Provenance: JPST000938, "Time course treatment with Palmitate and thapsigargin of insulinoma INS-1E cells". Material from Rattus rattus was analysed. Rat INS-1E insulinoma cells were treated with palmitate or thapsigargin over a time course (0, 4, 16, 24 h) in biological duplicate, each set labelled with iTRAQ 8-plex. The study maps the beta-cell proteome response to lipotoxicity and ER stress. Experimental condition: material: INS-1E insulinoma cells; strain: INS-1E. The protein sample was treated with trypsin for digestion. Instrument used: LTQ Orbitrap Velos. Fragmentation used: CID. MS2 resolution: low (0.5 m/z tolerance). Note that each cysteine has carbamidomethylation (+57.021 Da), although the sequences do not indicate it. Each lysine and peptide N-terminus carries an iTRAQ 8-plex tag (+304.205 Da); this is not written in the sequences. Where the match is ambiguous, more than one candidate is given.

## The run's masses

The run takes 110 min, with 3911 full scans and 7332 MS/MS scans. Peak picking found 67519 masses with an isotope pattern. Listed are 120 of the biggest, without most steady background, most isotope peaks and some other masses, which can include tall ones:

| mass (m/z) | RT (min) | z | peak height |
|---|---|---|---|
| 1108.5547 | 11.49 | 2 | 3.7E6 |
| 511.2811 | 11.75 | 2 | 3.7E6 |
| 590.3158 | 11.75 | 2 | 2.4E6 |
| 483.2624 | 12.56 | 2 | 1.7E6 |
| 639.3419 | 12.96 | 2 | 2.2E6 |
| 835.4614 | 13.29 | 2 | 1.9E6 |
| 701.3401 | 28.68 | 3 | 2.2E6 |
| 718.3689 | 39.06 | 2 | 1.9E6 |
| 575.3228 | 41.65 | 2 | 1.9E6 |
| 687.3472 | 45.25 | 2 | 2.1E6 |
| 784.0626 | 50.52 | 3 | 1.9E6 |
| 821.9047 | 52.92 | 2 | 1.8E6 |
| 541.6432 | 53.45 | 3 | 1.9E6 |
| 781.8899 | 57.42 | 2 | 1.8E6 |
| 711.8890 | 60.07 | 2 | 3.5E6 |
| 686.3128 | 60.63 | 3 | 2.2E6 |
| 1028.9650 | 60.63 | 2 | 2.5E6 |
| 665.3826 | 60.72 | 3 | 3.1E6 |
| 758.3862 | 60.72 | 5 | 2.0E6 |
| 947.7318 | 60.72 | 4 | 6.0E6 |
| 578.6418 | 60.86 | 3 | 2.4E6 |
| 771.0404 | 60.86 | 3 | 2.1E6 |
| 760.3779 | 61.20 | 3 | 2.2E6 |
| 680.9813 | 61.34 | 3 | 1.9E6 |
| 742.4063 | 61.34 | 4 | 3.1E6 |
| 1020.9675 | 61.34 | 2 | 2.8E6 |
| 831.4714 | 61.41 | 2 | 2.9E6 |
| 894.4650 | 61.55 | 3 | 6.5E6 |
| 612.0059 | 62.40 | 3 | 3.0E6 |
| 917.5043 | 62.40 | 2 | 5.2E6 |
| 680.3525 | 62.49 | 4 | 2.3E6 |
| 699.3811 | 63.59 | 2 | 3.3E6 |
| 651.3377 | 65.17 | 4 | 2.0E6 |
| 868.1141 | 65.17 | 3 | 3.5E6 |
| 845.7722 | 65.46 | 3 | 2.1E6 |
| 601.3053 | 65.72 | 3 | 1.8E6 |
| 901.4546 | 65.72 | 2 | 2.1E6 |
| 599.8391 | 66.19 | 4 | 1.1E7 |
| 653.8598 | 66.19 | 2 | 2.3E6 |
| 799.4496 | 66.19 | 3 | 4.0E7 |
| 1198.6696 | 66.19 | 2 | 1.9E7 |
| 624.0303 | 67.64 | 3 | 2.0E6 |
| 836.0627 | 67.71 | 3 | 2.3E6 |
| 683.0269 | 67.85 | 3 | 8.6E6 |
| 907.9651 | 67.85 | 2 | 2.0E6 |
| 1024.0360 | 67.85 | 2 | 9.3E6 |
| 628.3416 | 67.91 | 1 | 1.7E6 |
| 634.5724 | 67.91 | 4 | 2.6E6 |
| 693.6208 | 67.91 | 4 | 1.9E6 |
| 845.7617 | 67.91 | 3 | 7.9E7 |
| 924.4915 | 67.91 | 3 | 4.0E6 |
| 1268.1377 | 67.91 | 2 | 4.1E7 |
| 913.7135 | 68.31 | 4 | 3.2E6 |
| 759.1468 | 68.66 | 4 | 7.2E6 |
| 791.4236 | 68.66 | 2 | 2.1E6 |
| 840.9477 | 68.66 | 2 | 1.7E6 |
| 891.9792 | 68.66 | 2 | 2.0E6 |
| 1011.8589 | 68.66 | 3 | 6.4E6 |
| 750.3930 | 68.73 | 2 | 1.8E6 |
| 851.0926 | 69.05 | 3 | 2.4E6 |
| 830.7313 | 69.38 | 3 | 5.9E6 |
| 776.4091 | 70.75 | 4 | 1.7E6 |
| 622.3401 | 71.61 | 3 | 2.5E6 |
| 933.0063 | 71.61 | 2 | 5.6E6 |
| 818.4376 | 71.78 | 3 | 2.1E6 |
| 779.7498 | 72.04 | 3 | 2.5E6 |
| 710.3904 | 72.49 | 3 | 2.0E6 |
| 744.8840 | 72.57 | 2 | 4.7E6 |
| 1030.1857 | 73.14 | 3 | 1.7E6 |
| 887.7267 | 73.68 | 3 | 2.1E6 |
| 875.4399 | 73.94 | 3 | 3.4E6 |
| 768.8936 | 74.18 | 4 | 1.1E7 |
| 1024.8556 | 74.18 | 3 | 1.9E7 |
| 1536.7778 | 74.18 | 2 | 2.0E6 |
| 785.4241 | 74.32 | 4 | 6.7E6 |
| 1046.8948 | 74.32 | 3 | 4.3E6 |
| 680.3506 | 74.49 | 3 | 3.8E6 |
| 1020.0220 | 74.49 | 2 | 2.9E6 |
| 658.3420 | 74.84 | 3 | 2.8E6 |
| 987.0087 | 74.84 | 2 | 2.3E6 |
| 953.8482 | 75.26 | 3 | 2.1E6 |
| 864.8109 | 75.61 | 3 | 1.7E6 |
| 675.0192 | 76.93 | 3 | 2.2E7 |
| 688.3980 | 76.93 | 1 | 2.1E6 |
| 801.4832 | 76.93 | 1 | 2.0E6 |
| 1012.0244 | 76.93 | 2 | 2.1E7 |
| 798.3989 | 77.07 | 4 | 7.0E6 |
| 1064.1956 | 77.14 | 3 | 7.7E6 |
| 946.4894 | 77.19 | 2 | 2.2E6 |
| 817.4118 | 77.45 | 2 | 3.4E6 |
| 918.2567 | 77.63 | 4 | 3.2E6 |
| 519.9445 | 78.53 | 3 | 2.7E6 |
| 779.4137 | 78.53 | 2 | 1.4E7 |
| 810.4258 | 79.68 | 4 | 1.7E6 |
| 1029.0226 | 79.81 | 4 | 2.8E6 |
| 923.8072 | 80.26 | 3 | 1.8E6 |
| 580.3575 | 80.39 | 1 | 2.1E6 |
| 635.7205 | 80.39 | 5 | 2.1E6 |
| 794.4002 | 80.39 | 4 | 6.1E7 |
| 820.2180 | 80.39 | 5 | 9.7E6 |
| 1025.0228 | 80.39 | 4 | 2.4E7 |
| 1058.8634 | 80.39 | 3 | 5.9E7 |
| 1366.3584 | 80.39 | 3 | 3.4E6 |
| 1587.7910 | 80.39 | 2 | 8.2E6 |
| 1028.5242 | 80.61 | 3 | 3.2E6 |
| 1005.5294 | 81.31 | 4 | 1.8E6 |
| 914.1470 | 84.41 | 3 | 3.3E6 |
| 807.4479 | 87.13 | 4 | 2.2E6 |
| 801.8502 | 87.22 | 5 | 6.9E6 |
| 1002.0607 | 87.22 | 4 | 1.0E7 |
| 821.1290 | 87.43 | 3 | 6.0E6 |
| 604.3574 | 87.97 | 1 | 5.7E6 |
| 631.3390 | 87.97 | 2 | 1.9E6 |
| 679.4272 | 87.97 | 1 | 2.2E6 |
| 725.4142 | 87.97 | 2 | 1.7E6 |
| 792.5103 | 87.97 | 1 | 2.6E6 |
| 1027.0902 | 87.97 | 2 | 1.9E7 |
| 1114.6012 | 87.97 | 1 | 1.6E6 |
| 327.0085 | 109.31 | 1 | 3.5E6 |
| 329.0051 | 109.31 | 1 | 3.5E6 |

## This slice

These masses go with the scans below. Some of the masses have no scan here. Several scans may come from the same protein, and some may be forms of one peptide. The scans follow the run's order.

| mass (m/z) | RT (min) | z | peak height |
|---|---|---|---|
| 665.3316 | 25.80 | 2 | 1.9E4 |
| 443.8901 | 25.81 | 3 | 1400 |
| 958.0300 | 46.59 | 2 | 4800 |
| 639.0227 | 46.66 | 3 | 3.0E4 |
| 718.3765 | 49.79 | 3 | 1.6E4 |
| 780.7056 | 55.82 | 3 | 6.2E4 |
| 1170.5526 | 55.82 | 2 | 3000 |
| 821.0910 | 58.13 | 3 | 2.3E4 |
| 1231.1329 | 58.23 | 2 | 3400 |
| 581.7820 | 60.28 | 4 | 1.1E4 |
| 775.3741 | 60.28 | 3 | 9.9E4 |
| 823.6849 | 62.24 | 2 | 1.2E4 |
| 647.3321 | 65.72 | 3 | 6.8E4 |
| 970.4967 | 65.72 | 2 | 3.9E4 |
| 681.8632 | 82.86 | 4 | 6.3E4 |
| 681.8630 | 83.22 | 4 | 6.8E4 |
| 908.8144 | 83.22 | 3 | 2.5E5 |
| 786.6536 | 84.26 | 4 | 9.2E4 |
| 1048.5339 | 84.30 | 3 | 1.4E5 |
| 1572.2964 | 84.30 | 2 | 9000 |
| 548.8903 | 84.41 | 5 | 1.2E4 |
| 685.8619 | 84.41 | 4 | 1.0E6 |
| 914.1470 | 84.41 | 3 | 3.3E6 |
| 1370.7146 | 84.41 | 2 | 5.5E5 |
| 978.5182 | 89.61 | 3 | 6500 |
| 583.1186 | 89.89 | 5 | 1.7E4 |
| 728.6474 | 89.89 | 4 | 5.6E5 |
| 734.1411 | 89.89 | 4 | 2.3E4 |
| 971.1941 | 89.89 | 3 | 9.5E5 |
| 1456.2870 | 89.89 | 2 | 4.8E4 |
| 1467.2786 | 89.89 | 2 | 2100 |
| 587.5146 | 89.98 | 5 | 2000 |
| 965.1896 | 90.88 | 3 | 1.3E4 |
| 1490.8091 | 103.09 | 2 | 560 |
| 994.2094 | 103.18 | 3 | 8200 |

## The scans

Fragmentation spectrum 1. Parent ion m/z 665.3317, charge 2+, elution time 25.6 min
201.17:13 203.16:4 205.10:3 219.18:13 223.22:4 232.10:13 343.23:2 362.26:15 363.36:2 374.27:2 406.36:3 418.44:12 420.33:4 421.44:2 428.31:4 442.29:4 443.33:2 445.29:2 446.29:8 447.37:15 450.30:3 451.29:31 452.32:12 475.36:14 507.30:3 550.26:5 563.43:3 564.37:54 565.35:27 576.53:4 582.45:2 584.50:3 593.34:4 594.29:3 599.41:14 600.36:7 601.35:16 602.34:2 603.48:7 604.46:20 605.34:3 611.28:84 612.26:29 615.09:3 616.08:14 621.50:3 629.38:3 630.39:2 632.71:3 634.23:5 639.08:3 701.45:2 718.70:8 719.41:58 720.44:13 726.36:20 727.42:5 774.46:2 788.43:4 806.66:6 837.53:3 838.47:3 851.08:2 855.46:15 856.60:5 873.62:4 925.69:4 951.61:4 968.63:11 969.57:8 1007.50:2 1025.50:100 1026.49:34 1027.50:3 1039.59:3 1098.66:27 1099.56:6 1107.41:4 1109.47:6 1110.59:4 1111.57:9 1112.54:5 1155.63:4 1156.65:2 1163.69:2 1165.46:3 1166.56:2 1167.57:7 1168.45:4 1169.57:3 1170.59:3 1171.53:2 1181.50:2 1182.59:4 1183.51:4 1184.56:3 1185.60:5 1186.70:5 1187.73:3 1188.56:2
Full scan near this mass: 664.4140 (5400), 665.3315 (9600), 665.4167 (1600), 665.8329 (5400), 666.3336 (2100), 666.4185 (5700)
Putative peptide: GLEDSYEGR
Assignment confidence: confident, 99%
Could also be: none
Protein: Putative phospholipase B-like 2 (Plbd2, Q4QQW8, Rattus norvegicus)
Identified fragments: y2 232.10; y3-18 343.23; b1 362.26; b1 M+1 363.36; a2 447.37; b2 475.36; y4-17 507.30; y5-18 593.34; b3 604.46; b3 M+1 605.34; y5 611.28; y5 M+1 612.26; b4-18 701.45; b4 719.41; b4 M+1 720.44; y6 726.36; y6 M+1 727.42; b5-18 788.43; y7 855.46; y7 M+1 856.60; y8 968.63; b6 969.57; b7 1098.66; b7 M+1 1099.56; b8 1155.63; b8 M+1 1156.65

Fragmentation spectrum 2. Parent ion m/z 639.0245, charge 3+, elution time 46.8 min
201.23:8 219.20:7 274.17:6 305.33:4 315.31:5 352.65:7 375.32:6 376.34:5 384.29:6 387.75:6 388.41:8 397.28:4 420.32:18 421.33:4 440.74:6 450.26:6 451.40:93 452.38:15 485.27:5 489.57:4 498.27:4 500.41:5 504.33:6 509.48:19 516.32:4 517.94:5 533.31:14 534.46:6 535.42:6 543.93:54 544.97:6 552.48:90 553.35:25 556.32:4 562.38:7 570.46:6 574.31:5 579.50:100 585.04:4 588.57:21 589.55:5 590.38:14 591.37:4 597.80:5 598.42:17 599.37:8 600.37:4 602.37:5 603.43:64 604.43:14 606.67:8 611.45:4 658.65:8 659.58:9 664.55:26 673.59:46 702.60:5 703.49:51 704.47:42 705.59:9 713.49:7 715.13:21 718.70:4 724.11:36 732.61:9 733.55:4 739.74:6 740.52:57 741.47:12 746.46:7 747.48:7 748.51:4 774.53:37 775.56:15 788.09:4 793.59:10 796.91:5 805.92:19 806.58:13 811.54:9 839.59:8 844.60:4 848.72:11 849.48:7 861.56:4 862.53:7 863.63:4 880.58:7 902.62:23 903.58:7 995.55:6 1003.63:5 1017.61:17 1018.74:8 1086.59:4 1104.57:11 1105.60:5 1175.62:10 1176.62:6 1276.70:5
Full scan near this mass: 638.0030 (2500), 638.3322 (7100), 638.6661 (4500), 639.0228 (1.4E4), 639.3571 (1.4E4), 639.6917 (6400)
Putative peptide: DLGLAQDSATSTK
Assignment confidence: confident, 99%
Could also be: none
Protein: 3-hydroxyisobutyrate dehydrogenase, mitochondrial (Hibadh, P29266, Rattus norvegicus)
Identified fragments: b1 420.32; b1 M+1 421.33; y1 451.40; y1 M+1 452.38; b7(2+) 509.48; b2 533.31; y2-17 535.42; b8-18(2+) 543.93; y2 552.48; y2 M+1 553.35; b9-18(2+) 579.50; b9(2+) 588.57; b3 590.38; b3 M+1 591.37; b11-18(2+) 673.59; b4 703.49; b12-18(2+) 724.11; y4 740.52; y4 M+1 741.47; b5 774.53; b5 M+1 775.56; y5-18 793.59; y5 811.54; y6-18 880.58; b6 902.62; b6 M+1 903.58; y7-18 995.55; b7 1017.61; b7 M+1 1018.74; b8-18 1086.59; b8 1104.57; b8 M+1 1105.60; b9 1175.62; b9 M+1 1176.62; b10 1276.70

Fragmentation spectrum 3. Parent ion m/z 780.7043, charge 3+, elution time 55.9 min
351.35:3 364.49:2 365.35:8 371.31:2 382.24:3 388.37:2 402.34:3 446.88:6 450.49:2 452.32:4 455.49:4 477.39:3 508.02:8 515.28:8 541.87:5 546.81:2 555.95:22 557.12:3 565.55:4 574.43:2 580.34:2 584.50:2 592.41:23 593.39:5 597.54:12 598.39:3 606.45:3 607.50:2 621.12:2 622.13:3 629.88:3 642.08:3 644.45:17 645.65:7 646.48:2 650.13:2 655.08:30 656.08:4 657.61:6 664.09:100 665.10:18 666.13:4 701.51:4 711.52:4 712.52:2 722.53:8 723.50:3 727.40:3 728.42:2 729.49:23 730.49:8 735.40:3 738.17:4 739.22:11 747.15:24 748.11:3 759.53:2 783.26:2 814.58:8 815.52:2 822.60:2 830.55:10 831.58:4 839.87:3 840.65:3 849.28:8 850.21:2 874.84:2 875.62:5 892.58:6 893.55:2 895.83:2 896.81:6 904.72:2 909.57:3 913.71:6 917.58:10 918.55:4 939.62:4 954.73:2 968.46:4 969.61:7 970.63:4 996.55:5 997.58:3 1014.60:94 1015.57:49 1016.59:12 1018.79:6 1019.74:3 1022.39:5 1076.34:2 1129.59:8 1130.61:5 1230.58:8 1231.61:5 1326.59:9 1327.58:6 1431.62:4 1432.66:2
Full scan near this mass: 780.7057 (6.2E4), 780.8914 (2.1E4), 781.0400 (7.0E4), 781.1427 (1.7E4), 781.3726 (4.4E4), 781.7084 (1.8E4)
Putative peptide: TADHYW(+31.99)TDPSADELVQR
Assignment confidence: fairly confident, 90%
Could also be: none
Protein: Small G protein signaling modulator 2 (Sgsm2, A0A0U1RS33, Rattus norvegicus)
Identified fragments: b4(2+) 365.35; y3 402.34; b2 477.39; y9(2+) 508.02; y4 515.28; b6(2+) 555.95; b3-18 574.43; b3 592.41; b3 M+1 593.39; b7-18(2+) 597.54; y5 644.45; y5 M+1 645.65; b8-18(2+) 655.08; b8(2+) 664.09; b4 729.49; b4 M+1 730.49; b10-18(2+) 747.15; y6 759.53; y7 830.55; y7 M+1 831.58; b5 892.58; b5 M+1 893.55; y8 917.58; y8 M+1 918.55; y9 1014.60; y9 M+1 1015.57; y10 1129.59; y10 M+1 1130.61; y11 1230.58; y11 M+1 1231.61; b8 1326.59; b8 M+1 1327.58

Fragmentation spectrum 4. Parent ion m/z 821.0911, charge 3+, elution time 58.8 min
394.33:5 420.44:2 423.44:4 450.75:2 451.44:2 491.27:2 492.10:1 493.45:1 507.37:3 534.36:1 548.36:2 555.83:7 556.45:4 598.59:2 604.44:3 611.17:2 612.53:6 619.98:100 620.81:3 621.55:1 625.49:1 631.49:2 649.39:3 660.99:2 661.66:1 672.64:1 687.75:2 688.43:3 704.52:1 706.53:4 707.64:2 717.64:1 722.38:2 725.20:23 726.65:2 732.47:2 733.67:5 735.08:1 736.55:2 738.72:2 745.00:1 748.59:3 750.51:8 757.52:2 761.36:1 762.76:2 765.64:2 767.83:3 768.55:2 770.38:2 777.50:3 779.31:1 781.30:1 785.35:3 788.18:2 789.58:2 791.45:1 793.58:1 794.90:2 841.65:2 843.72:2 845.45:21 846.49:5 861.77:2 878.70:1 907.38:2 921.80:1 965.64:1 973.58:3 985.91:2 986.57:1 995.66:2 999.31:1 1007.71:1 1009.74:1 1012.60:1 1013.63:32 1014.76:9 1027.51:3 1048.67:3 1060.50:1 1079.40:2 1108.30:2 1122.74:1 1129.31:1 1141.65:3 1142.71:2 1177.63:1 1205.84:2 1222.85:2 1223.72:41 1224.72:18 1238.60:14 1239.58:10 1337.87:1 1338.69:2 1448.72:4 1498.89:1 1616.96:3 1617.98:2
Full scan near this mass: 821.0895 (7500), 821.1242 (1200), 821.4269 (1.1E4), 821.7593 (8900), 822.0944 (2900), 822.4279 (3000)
Putative peptide: GEGTGPPLPLPPAQPGAESGGDR
Assignment confidence: confident, 99%
Could also be: none
Protein: ATPase family AAA domain-containing protein 3A (Atad3a, Q3KRE0, Rattus norvegicus)
Identified fragments: b3 548.36; y13(2+) 619.98; b4 649.39; b11(2+) 660.99; b5-18 688.43; b5 706.53; b5 M+1 707.64; y15(2+) 725.20; y9 845.45; y9 M+1 846.49; y10 973.58; b8-18 995.66; b8 1013.63; b8 M+1 1014.76; y11-17 1027.51; y12 1141.65; y12 M+1 1142.71; b10 1223.72; b10 M+1 1224.72; y13 1238.60; y13 M+1 1239.58; y15 1448.72; b14 1616.96; b14 M+1 1617.98

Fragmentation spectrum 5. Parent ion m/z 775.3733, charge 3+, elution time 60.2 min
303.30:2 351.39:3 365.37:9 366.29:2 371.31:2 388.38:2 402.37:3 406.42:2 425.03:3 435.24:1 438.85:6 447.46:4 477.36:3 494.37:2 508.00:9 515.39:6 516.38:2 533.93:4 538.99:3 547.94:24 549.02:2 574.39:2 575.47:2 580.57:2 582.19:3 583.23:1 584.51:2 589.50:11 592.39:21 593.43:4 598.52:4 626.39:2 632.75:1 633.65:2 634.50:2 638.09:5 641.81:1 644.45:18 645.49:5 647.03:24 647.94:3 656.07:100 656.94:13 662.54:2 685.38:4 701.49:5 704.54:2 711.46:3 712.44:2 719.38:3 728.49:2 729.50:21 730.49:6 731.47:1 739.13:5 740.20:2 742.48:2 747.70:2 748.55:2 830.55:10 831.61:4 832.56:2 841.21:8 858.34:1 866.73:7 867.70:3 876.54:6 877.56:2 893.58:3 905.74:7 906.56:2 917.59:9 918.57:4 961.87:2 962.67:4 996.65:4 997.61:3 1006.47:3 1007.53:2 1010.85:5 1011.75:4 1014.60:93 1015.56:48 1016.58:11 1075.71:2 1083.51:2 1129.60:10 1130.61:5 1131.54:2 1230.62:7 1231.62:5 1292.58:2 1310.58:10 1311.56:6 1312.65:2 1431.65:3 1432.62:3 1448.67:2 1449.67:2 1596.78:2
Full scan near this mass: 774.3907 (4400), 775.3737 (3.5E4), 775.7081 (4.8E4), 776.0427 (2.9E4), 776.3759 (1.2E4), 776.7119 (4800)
Compared with scan 3, this peptide measures about 15.99 Da lighter. The peaks in common include that scan's y4, y5, y7, y8, y9, y9(2+), y10 and y11. Moved by the same mass, divided by the ion's charge: scan 3's b6(2+) to 547.94, b8 to 1310.58, b8(2+) to 656.07.
Putative peptide: TADHYW(+15.99)TDPSADELVQR
Assignment confidence: fairly confident, 90%
Could also be: none
Protein: Small G protein signaling modulator 2 (Sgsm2, A0A0U1RS33, Rattus norvegicus)
Identified fragments: b4(2+) 365.37; y3 402.37; b1 406.42; b2 477.36; y9(2+) 508.00; y4 515.39; y4 M+1 516.38; b6(2+) 547.94; b3-18 574.39; b7-18(2+) 589.50; b3 592.39; b3 M+1 593.43; b7(2+) 598.52; y5 644.45; y5 M+1 645.49; b8-18(2+) 647.03; b8(2+) 656.07; a4 701.49; b4-18 711.46; b4-18 M+1 712.44; b4 729.50; b4 M+1 730.49; y7 830.55; y7 M+1 831.61; b12(2+) 841.21; y8 917.59; y8 M+1 918.57; y9 1014.60; y9 M+1 1015.56; y10 1129.60; y10 M+1 1130.61; y11 1230.62; y11 M+1 1231.62; b8 1310.58; b8 M+1 1311.56

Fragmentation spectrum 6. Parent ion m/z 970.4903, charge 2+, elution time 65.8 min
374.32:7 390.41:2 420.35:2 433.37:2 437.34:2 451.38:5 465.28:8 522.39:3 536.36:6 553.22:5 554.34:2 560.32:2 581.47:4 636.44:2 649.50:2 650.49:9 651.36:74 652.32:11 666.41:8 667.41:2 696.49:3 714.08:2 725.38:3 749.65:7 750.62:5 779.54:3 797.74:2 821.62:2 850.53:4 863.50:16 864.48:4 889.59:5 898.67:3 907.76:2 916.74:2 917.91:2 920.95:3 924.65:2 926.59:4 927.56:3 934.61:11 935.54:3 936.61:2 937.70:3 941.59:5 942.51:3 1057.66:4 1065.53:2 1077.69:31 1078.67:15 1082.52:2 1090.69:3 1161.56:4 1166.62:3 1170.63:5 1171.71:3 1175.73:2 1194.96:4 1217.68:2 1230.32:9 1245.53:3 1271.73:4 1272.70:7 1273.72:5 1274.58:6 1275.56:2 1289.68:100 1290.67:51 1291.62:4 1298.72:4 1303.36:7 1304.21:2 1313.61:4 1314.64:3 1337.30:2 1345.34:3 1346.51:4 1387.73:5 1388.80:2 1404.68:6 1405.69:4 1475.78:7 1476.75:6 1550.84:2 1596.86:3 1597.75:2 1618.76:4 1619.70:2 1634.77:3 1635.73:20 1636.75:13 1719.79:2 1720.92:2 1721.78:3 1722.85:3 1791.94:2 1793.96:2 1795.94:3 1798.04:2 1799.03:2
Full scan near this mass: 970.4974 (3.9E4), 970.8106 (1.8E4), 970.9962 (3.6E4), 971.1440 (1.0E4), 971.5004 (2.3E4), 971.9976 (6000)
Putative peptide: CADPDLNAILYTNR
Assignment confidence: confident, 99%
Could also be: none
Protein: Tetratricopeptide repeat domain 4 (Ttc4, A0ABK0LB98, Rattus norvegicus)
Identified fragments: a1 437.34; b1 465.28; b2 536.36; y4 553.22; y4 M+1 554.34; b3 651.36; b3 M+1 652.32; y5 666.41; y5 M+1 667.41; y6 779.54; y7 850.53; b5 863.50; b5 M+1 864.48; y9 1077.69; y9 M+1 1078.67; b7 1090.69; b8 1161.56; y10-17 1175.73; y11-18 1271.73; y11-17 1272.70; y11-17 M+1 1273.72; b9 1274.58; b9 M+1 1275.56; y11 1289.68; y11 M+1 1290.67; y12 1404.68; y12 M+1 1405.69; y13 1475.78; y13 M+1 1476.75; b11 1550.84; b12-17 1634.77

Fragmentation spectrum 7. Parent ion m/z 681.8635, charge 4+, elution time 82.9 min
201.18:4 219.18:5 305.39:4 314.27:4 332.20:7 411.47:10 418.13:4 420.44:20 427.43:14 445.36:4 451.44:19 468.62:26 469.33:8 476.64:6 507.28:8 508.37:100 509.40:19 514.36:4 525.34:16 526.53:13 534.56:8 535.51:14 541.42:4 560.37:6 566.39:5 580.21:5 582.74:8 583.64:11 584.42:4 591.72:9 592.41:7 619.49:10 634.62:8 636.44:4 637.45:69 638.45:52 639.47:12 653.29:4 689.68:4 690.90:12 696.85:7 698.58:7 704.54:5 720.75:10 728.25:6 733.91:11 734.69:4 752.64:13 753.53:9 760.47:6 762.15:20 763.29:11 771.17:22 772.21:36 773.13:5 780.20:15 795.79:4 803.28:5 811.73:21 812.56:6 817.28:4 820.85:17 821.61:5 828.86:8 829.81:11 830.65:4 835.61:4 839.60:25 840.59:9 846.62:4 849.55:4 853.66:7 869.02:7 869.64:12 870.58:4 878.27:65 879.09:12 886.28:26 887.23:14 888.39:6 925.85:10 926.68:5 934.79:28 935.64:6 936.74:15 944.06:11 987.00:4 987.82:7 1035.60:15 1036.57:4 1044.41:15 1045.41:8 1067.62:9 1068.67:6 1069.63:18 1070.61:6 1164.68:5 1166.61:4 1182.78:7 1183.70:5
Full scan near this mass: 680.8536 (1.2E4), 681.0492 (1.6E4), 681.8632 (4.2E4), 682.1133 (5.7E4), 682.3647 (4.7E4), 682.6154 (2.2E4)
Putative peptide: YGINTTDIFQTVDLW(+15.99)EGK
Assignment confidence: leaning, 75%
Could also be: none
Protein: Transgelin-2 (Tagln2, Q5XFX0, Rattus norvegicus), if the peptide is right
Identified fragments: y4(2+) 420.44; y1 451.44; y2 508.37; y2 M+1 509.40; b2 525.34; y6(2+) 534.56; y8(2+) 634.62; y3 637.45; y9(2+) 698.58; b11-18(2+) 771.17; y10(2+) 772.21; b11(2+) 780.20; y11(2+) 828.86; b12(2+) 829.81; b5-18 835.61; y4 839.60; y4 M+1 840.59; b5 853.66; b13-18(2+) 878.27; y12(2+) 886.28; y13(2+) 936.74; y14(2+) 987.00; y15(2+) or b15(2+) 1044.41; y6 1067.62; y6 M+1 1068.67; b7 1069.63; b7 M+1 1070.61; b8-18 1164.68; y7 1166.61; b8 1182.78; b8 M+1 1183.70

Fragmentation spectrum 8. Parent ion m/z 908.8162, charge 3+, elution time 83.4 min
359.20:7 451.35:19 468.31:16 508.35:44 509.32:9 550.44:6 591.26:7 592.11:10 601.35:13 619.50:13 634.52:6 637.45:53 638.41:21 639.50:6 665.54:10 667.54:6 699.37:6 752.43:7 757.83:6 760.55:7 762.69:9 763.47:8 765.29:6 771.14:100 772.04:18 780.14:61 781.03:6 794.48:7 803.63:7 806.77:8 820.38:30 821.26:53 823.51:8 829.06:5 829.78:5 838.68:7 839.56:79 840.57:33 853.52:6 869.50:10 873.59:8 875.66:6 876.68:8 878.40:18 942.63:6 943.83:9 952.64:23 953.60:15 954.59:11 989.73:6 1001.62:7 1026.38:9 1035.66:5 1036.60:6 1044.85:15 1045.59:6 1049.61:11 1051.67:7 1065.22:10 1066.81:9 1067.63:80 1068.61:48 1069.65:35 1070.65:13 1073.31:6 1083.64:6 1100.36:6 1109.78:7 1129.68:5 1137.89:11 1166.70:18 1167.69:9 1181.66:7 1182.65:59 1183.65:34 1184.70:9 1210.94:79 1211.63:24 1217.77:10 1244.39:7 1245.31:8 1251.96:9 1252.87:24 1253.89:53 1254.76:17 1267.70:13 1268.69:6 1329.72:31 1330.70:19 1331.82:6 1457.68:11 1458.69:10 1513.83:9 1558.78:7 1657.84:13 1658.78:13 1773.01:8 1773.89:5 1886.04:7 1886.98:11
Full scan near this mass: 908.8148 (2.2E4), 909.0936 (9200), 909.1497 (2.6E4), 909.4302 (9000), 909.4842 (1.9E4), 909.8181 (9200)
Putative peptide: YGINTTDIFQTVDLW(+15.99)EGK
Assignment confidence: fairly confident, 90%
Could also be: none
Protein: Transgelin-2 (Tagln2, Q5XFX0, Rattus norvegicus)
Identified fragments: y1 451.35; b1 468.31; y2 508.35; y2 M+1 509.32; b8(2+) 592.11; y3-18 619.50; y8(2+) 634.52; y3 637.45; b9(2+) 665.54; b4 752.43; b11-18(2+) 771.14; b11(2+) 780.14; y4 839.56; y4 M+1 840.57; b5 853.52; b14(2+) 943.83; y5 952.64; y5 M+1 953.60; b15(2+) 1044.85; y6-18 1049.61; b7-18 1051.67; y6 1067.63; y6 M+1 1068.61; b17(2+) 1137.89; y7 1166.70; y7 M+1 1167.69; b8 1182.65; b8 M+1 1183.65; y8 1267.70; y8 M+1 1268.69; b9 1329.72; b9 M+1 1330.70; b10 1457.68; b10 M+1 1458.69; b11 1558.78; b12 1657.84; b12 M+1 1658.78; b13 1773.01; b13 M+1 1773.89; b14 1886.04

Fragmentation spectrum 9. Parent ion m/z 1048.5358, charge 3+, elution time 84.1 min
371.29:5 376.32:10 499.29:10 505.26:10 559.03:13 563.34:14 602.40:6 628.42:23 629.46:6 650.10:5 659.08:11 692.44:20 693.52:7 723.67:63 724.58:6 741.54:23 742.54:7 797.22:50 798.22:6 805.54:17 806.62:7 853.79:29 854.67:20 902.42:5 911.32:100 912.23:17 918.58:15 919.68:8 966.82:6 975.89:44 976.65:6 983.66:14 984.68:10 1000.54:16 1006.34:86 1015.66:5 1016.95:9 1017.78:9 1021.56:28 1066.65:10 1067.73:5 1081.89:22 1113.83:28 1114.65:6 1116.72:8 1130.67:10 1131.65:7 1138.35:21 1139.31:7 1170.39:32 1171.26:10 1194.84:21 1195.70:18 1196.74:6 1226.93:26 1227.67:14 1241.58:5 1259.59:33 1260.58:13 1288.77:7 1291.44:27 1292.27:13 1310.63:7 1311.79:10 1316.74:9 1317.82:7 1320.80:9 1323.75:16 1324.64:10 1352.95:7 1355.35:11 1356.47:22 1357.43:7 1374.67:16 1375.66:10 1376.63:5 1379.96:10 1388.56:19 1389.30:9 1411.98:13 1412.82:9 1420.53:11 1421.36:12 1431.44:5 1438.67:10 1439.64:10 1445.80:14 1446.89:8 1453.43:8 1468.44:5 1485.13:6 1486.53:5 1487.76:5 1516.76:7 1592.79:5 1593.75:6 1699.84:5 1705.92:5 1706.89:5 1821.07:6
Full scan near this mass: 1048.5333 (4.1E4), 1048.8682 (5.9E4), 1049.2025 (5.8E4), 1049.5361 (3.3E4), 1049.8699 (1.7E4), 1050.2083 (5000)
Putative peptide: AEVNRIESLEFLDEM(+15.99)ELLEQLM(+15.99)R
Assignment confidence: confident, 99%
Could also be: none
Protein: Leucine carboxyl methyltransferase 1 (Lcmt1, Q6P4Z6, Rattus norvegicus)
Identified fragments: b1 376.32; b2 505.26; b7(2+) 559.03; y4 563.34; b8(2+) 602.40; b9(2+) 659.08; y5 692.44; y5 M+1 693.52; b10(2+) 723.67; b11(2+) 797.22; y6 805.54; y6 M+1 806.62; b12(2+) 853.79; b13(2+) 911.32; y7 918.58; y7 M+1 919.68; b14-18(2+) 966.82; b14(2+) 975.89; b16(2+) 1113.83; b7 1116.72; b17(2+) 1170.39; y9 1194.84; y9 M+1 1195.70; b18(2+) 1226.93; b19(2+) 1291.44; b9 1316.74; b9 M+1 1317.82; y10 1323.75; y10 M+1 1324.64; b20(2+) 1355.35; b21(2+) 1411.98; y11 1438.67; y11 M+1 1439.64; b10 1445.80; b10 M+1 1446.89; b11 1592.79; b11 M+1 1593.75; b12 1705.92; b12 M+1 1706.89; b13 1821.07

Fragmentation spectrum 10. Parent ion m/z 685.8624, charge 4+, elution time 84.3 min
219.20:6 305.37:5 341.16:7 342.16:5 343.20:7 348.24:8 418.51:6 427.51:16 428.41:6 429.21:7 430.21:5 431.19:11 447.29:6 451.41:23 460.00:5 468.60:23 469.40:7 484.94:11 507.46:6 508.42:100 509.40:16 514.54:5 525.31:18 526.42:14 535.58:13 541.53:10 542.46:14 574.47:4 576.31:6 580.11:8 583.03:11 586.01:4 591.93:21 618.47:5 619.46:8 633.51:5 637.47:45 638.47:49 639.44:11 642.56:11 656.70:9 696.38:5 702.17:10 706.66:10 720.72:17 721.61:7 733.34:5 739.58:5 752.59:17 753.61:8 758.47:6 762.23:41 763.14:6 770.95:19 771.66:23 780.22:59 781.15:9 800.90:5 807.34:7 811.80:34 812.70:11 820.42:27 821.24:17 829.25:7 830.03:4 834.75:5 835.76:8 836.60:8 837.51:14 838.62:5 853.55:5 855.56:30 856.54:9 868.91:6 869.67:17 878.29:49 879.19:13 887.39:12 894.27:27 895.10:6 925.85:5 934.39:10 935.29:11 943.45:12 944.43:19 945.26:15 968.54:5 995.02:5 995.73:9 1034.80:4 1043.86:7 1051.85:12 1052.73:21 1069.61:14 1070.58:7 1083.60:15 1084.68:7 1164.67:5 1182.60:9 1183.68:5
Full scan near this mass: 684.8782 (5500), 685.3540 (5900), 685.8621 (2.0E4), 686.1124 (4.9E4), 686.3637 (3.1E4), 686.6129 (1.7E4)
Relative to scan 8, the neutral mass is about 15.99 Da heavier. Recurring here: scan 8's b4, b5, y1, y2 and y3. Shifted by that mass, divided by the ion's charge: that scan's y4 to 855.56, y5 to 968.54, y6 to 1083.60, y8(2+) to 642.56.
Putative peptide: YGINTTDIFQTVDLW(+31.99)EGK
Assignment confidence: fairly confident, 90%
Could also be: none
Protein: Transgelin-2 (Tagln2, Q5XFX0, Rattus norvegicus)
Identified fragments: y1 451.41; y5(2+) 484.94; b2-18 507.46; y2 508.42; y2 M+1 509.40; b2 525.31; y6(2+) 542.46; y7(2+) or b8(2+) 591.93; y3-18 619.46; y3 637.47; b3 638.47; b3 M+1 639.44; y8(2+) 642.56; y9(2+) 706.66; b4 752.59; b4 M+1 753.61; b11-18(2+) or y10-18(2+) 770.95; y10(2+) or b11(2+) 780.22; y4-18 837.51; y4-18 M+1 838.62; b5 853.55; y4 855.56; y4 M+1 856.54; b13-18(2+) 878.29; y12(2+) 894.27; y13(2+) 944.43; y5 968.54; y14(2+) 995.02; b7 1069.61; b7 M+1 1070.58; y6 1083.60; y6 M+1 1084.68; y7 or b8 1182.60

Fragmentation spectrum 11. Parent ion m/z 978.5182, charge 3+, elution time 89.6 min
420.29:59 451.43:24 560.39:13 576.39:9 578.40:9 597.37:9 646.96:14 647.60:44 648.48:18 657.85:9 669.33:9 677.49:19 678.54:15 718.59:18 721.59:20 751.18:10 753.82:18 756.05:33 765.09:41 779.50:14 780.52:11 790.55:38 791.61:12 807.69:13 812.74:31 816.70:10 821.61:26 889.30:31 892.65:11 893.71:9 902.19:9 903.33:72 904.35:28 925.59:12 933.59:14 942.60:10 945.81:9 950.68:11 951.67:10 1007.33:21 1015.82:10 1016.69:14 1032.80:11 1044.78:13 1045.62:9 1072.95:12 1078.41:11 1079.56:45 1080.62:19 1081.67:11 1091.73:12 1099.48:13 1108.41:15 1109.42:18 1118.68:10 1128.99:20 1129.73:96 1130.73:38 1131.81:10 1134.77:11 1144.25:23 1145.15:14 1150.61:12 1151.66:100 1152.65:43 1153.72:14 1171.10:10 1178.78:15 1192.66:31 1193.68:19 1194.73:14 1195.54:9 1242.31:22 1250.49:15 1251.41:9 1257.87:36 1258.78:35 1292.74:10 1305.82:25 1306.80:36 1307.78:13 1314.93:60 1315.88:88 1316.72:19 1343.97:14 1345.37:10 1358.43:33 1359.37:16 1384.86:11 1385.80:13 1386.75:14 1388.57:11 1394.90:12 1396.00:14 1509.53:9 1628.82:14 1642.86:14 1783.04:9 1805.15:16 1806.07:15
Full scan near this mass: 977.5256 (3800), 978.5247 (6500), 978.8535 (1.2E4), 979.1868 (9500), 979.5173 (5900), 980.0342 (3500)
Putative peptide: DGTVLCELINSLYPEGQAPVK, carrying a sodium ion in place of a proton (+21.982 Da) at an undetermined site
Assignment confidence: fairly confident, 90%
Could also be: none
Protein: Transgelin-2 (Tagln2, Q5XFX0, Rattus norvegicus)
Identified fragments: b1 420.29; y1 451.43; b3-18 560.39; y8(2+) 576.39; b3 578.40; y3 647.60; y3 M+1 648.48; b4 677.49; y4 718.59; b5 790.55; b5 M+1 791.61; b6 950.68; b16(2+) 1044.78; y16(2+) 1072.95; b7 1079.56; b7 M+1 1080.62; b18(2+) 1144.25; y8 1151.66; y8 M+1 1152.65; y18(2+) 1178.78; b8 or b19(2+) 1192.66; b20(2+) 1242.31; y20(2+) 1257.87; b9 1305.82; y9 1314.93; b13 1783.04

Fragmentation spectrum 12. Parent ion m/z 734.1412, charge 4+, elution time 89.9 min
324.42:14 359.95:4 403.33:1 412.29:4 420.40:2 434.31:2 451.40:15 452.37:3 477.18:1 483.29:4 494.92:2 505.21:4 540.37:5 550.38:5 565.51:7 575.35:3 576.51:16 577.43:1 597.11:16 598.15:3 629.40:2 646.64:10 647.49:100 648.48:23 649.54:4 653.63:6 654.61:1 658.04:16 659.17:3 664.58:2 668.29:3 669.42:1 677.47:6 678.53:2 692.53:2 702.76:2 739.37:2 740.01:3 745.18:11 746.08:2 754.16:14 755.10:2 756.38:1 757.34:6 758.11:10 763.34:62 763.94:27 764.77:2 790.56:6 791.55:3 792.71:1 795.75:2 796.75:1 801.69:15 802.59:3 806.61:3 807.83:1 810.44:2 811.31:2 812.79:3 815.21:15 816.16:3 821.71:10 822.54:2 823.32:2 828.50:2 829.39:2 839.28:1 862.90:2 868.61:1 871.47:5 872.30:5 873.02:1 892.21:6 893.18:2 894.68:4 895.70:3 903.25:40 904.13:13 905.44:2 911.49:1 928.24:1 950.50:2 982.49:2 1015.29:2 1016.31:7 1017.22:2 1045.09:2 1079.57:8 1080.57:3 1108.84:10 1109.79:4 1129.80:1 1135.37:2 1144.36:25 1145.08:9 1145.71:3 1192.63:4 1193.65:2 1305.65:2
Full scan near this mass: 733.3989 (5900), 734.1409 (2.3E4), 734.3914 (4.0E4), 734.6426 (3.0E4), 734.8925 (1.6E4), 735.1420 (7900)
The same neutral mass as scan 11, in a different charge state and at about the same time. Shared peaks include that scan's b4, b5, b7, b18(2+), y1, y3 and y8(2+).
Putative peptide: DGTVLCELINSLYPEGQAPVK + a sodium ion in place of a proton (+21.982 Da) (site open)
Assignment confidence: fairly confident, 90%
Could also be: none
Protein: Transgelin-2 (Tagln2, Q5XFX0, Rattus norvegicus)
Identified fragments: y3(2+) 324.42; y1-17 434.31; y1 451.40; y8(2+) 576.51; b8(2+) 597.11; y3 647.49; y3 M+1 648.48; y9(2+) 658.04; b4 677.47; b4 M+1 678.53; b11-18(2+) 745.18; b11(2+) 754.16; y11(2+) 758.11; b5 790.56; b5 M+1 791.55; b12-18(2+) 801.69; b12(2+) 810.44; y12(2+) 815.21; y13(2+) 871.47; b13(2+) 892.21; y6 903.25; y6 M+1 904.13; b7 1079.57; b7 M+1 1080.57; b17(2+) 1108.84; b18(2+) 1144.36

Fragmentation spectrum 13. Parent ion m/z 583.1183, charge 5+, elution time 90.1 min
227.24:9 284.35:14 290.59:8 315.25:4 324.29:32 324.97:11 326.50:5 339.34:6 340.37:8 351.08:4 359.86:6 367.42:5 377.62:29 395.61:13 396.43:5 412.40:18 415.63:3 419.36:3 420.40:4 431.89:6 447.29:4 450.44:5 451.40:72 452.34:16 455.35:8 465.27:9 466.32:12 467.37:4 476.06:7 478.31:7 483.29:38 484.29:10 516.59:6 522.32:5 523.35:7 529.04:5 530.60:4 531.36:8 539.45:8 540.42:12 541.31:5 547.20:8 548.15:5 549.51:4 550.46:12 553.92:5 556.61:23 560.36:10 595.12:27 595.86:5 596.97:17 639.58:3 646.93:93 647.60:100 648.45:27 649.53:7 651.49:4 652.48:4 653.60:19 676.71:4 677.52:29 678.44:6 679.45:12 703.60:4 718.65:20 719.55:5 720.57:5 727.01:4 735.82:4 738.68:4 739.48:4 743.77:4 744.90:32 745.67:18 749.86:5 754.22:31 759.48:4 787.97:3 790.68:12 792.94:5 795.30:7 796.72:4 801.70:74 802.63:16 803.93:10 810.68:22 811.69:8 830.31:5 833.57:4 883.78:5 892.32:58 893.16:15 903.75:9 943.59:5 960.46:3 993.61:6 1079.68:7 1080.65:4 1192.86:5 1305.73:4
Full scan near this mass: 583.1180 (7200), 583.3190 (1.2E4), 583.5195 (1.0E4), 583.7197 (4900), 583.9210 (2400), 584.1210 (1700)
Compared with scan 11, this peptide measures about 21.98 Da lighter. Shared peaks include that scan's b1, b4, b5, b7, b9, y1, y3 and y4.
Putative peptide: DGTVLCELINSLYPEGQAPVK
Assignment confidence: confident, 99%
Could also be: none
Protein: Transgelin-2 (Tagln2, Q5XFX0, Rattus norvegicus)
Identified fragments: y3(2+) 324.29; b1 420.40; y1 451.40; y1 M+1 452.34; b7(2+) 540.42; y2 550.46; b3-18 560.36; b8(2+) 596.97; y9(2+) 646.93; y3 647.60; y3 M+1 648.45; b9(2+) 653.60; b4 677.52; b4 M+1 678.44; y10(2+) 703.60; y4 718.65; y4 M+1 719.55; b11-18(2+) 744.90; b11(2+) 754.22; b5 790.68; b12-18(2+) 801.70; y12(2+) 803.93; b12(2+) 810.68; b13(2+) 892.32; y6 903.75; b7 1079.68; b7 M+1 1080.65; b8 1192.86; b9 1305.73

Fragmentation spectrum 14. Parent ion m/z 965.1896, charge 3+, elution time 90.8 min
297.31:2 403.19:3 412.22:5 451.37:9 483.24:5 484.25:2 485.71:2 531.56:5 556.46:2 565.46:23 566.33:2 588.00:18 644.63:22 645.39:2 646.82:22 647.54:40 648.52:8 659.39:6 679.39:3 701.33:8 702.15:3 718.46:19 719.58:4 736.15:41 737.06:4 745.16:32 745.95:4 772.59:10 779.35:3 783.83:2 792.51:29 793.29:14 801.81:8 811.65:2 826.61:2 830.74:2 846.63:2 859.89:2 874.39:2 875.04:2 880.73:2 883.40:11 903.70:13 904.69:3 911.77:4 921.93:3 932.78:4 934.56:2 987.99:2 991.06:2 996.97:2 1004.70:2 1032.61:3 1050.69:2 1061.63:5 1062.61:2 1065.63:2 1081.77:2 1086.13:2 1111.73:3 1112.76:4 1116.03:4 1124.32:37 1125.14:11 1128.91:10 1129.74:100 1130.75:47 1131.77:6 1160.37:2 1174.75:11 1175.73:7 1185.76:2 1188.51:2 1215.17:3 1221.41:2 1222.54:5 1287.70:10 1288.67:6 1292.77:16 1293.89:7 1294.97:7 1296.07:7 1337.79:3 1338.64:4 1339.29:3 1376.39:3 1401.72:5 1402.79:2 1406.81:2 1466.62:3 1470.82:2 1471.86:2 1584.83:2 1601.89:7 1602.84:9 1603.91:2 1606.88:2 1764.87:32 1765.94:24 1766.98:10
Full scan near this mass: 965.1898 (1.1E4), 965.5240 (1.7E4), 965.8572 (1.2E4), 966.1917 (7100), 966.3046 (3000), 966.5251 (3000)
Putative peptide: DGT(-18.01)VLCELINSLYPEGQAPVK
Assignment confidence: tentative, 50%
Could also be: D(-18.01)GTVLCELINSLYPEGQAPVK [tentative, 40%]
Protein: Transgelin-2 (Tagln2, Q5XFX0, Rattus norvegicus)
Identified fragments (top candidate): y1 451.37; y8(2+) 565.46; b8(2+) 588.00; b9(2+) 644.63; y9(2+) 646.82; y3 647.54; y3 M+1 648.52; b4 659.39; b10(2+) or y4-17 701.33; y4 718.46; y4 M+1 719.58; b11-18(2+) 736.15; b11(2+) 745.16; b5 772.59; b12-18(2+) 792.51; b12(2+) 801.81; y5 846.63; b13(2+) 883.40; y6 903.70; y6 M+1 904.69; y7 1032.61; y8-18 1111.73; y8-17 1112.76; b18(2+) 1124.32; y8 1129.74; y8 M+1 1130.75; b8 1174.75; b8 M+1 1175.73; b9 1287.70; b9 M+1 1288.67; y9 1292.77; y9 M+1 1293.89; b10 1401.72; b10 M+1 1402.79; b11-17 1471.86; b12 1601.89; y12 1606.88; b13 1764.87; b13 M+1 1765.94

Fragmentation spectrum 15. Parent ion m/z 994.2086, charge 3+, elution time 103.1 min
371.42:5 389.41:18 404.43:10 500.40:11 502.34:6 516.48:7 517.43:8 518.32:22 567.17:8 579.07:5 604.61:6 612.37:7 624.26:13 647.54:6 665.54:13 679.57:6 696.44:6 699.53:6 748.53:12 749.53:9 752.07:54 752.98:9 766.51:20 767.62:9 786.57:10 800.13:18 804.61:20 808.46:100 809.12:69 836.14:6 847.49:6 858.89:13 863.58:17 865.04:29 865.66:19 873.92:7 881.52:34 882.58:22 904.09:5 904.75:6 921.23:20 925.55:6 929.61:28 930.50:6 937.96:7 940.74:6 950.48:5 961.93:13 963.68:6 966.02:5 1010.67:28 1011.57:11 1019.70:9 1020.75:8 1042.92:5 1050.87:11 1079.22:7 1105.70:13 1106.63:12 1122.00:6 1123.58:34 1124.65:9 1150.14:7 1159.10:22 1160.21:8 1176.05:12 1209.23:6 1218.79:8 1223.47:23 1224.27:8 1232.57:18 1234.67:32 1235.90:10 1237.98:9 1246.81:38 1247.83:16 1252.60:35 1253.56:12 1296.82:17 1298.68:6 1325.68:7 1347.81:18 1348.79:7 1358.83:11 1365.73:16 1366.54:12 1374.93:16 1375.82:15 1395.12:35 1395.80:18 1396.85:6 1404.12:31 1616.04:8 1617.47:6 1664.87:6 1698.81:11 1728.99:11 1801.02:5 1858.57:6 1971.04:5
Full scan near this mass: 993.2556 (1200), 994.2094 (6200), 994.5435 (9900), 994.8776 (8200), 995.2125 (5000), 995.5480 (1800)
Putative peptide: VISTVTNNIQQIIEIEDTFETLR
Assignment confidence: confident, 99%
Could also be: none
Protein: Transforming growth factor-beta-induced protein ig-h3 (Tgfbi, D4A8G5, Rattus norvegicus)
Identified fragments: y3 389.41; b1 404.43; y4-18 500.40; b2 517.43; y4 518.32; b3 604.61; y5 665.54; y6-18 748.53; b11(2+) 752.07; y6 766.51; y6 M+1 767.62; b5-18 786.57; b5 804.61; b12(2+) 808.46; y7-18 863.58; b13(2+) 865.04; y7 881.52; y7 M+1 882.58; b14(2+) 929.61; y8 1010.67; y8 M+1 1011.57; b7 1019.70; b16(2+) 1050.87; a8 or y9-18 1105.70; y9 1123.58; y9 M+1 1124.65; b18(2+) 1159.10; a9 1218.79; b19(2+) or y21(2+) 1232.57; y10-18 1234.67; b9 1246.81; b9 M+1 1247.83; y10 1252.60; y10 M+1 1253.56; b20(2+) 1296.82; y11 1365.73; y11 M+1 1366.54; b10 1374.93; b10 M+1 1375.82; b22-18(2+) 1395.12; b22(2+) 1404.12; b12 1616.04; b13 1728.99

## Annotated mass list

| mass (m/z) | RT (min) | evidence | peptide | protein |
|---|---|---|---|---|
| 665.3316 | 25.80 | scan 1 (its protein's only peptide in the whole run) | GLEDSYEGR | Plbd2 (rests on one peptide) |
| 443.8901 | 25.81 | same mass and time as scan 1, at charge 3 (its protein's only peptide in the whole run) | GLEDSYEGR | Plbd2 (rests on one peptide) |
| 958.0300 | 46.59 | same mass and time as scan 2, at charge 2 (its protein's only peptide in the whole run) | DLGLAQDSATSTK | Hibadh (rests on one peptide) |
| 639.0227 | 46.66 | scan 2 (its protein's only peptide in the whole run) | DLGLAQDSATSTK | Hibadh (rests on one peptide) |
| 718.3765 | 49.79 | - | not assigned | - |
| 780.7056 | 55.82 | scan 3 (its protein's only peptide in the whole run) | TADHYW(+31.99)TDPSADELVQR | Sgsm2 (rests on one peptide) |
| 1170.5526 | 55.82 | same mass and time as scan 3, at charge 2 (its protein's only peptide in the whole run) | TADHYW(+31.99)TDPSADELVQR | Sgsm2 (rests on one peptide) |
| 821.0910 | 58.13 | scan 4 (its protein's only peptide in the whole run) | GEGTGPPLPLPPAQPGAESGGDR | Atad3a (rests on one peptide) |
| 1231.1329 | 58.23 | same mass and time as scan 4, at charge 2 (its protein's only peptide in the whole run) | GEGTGPPLPLPPAQPGAESGGDR | Atad3a (rests on one peptide) |
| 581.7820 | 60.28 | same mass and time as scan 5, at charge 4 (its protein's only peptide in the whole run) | TADHYW(+15.99)TDPSADELVQR | Sgsm2 (rests on one peptide) |
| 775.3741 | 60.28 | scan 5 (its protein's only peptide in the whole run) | TADHYW(+15.99)TDPSADELVQR | Sgsm2 (rests on one peptide) |
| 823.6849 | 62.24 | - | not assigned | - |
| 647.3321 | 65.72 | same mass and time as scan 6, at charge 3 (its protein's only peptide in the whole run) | CADPDLNAILYTNR | Ttc4 (rests on one peptide) |
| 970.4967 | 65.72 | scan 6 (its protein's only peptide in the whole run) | CADPDLNAILYTNR | Ttc4 (rests on one peptide) |
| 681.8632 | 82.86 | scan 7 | YGINTTDIFQTVDLW(+15.99)EGK (uncertain) | Tagln2, if the peptide is right |
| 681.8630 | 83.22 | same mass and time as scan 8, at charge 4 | YGINTTDIFQTVDLW(+15.99)EGK | Tagln2 |
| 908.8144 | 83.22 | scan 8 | YGINTTDIFQTVDLW(+15.99)EGK | Tagln2 |
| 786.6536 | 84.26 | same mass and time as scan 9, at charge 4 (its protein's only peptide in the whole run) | AEVNRIESLEFLDEM(+15.99)ELLEQLM(+15.99)R | Lcmt1 (rests on one peptide) |
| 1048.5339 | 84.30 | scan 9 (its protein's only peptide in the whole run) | AEVNRIESLEFLDEM(+15.99)ELLEQLM(+15.99)R | Lcmt1 (rests on one peptide) |
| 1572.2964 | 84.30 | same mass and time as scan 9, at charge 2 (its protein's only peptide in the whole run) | AEVNRIESLEFLDEM(+15.99)ELLEQLM(+15.99)R | Lcmt1 (rests on one peptide) |
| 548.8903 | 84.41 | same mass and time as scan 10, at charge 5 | YGINTTDIFQTVDLW(+31.99)EGK | Tagln2 |
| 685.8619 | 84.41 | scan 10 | YGINTTDIFQTVDLW(+31.99)EGK | Tagln2 |
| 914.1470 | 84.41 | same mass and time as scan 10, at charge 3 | YGINTTDIFQTVDLW(+31.99)EGK | Tagln2 |
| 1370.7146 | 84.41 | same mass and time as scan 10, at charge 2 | YGINTTDIFQTVDLW(+31.99)EGK | Tagln2 |
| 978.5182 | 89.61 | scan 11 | DGTVLCELINSLYPEGQAPVK with a sodium ion in place of a proton (+21.982 Da) (unlocalised) | Tagln2 |
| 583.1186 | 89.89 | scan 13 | DGTVLCELINSLYPEGQAPVK | Tagln2 |
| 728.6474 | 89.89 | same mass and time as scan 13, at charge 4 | DGTVLCELINSLYPEGQAPVK | Tagln2 |
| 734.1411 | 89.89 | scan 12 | DGTVLCELINSLYPEGQAPVK, carrying a sodium ion in place of a proton (+21.982 Da) at an undetermined site | Tagln2 |
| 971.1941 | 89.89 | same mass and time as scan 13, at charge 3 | DGTVLCELINSLYPEGQAPVK | Tagln2 |
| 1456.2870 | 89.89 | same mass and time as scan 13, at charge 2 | DGTVLCELINSLYPEGQAPVK | Tagln2 |
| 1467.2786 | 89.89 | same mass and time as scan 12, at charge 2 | DGTVLCELINSLYPEGQAPVK + a sodium ion in place of a proton (+21.982 Da) (site open) | Tagln2 |
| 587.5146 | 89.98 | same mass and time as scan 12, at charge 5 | DGTVLCELINSLYPEGQAPVK + a sodium ion in place of a proton (+21.982 Da) (site open) | Tagln2 |
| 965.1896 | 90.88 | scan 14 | DGT(-18.01)VLCELINSLYPEGQAPVK (site uncertain) | Tagln2 |
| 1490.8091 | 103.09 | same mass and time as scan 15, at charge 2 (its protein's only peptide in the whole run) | VISTVTNNIQQIIEIEDTFETLR | Tgfbi (rests on one peptide) |
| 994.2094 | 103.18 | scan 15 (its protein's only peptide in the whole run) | VISTVTNNIQQIIEIEDTFETLR | Tgfbi (rests on one peptide) |

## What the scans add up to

- Scans 8, 10, 11, 12, 13 and 14: 2 peptides of Transgelin-2 (Tagln2, Q5XFX0, Rattus norvegicus). These scans cover residues 58-78 and 103-120 of its 199 residues. Scan 7 may belong here too.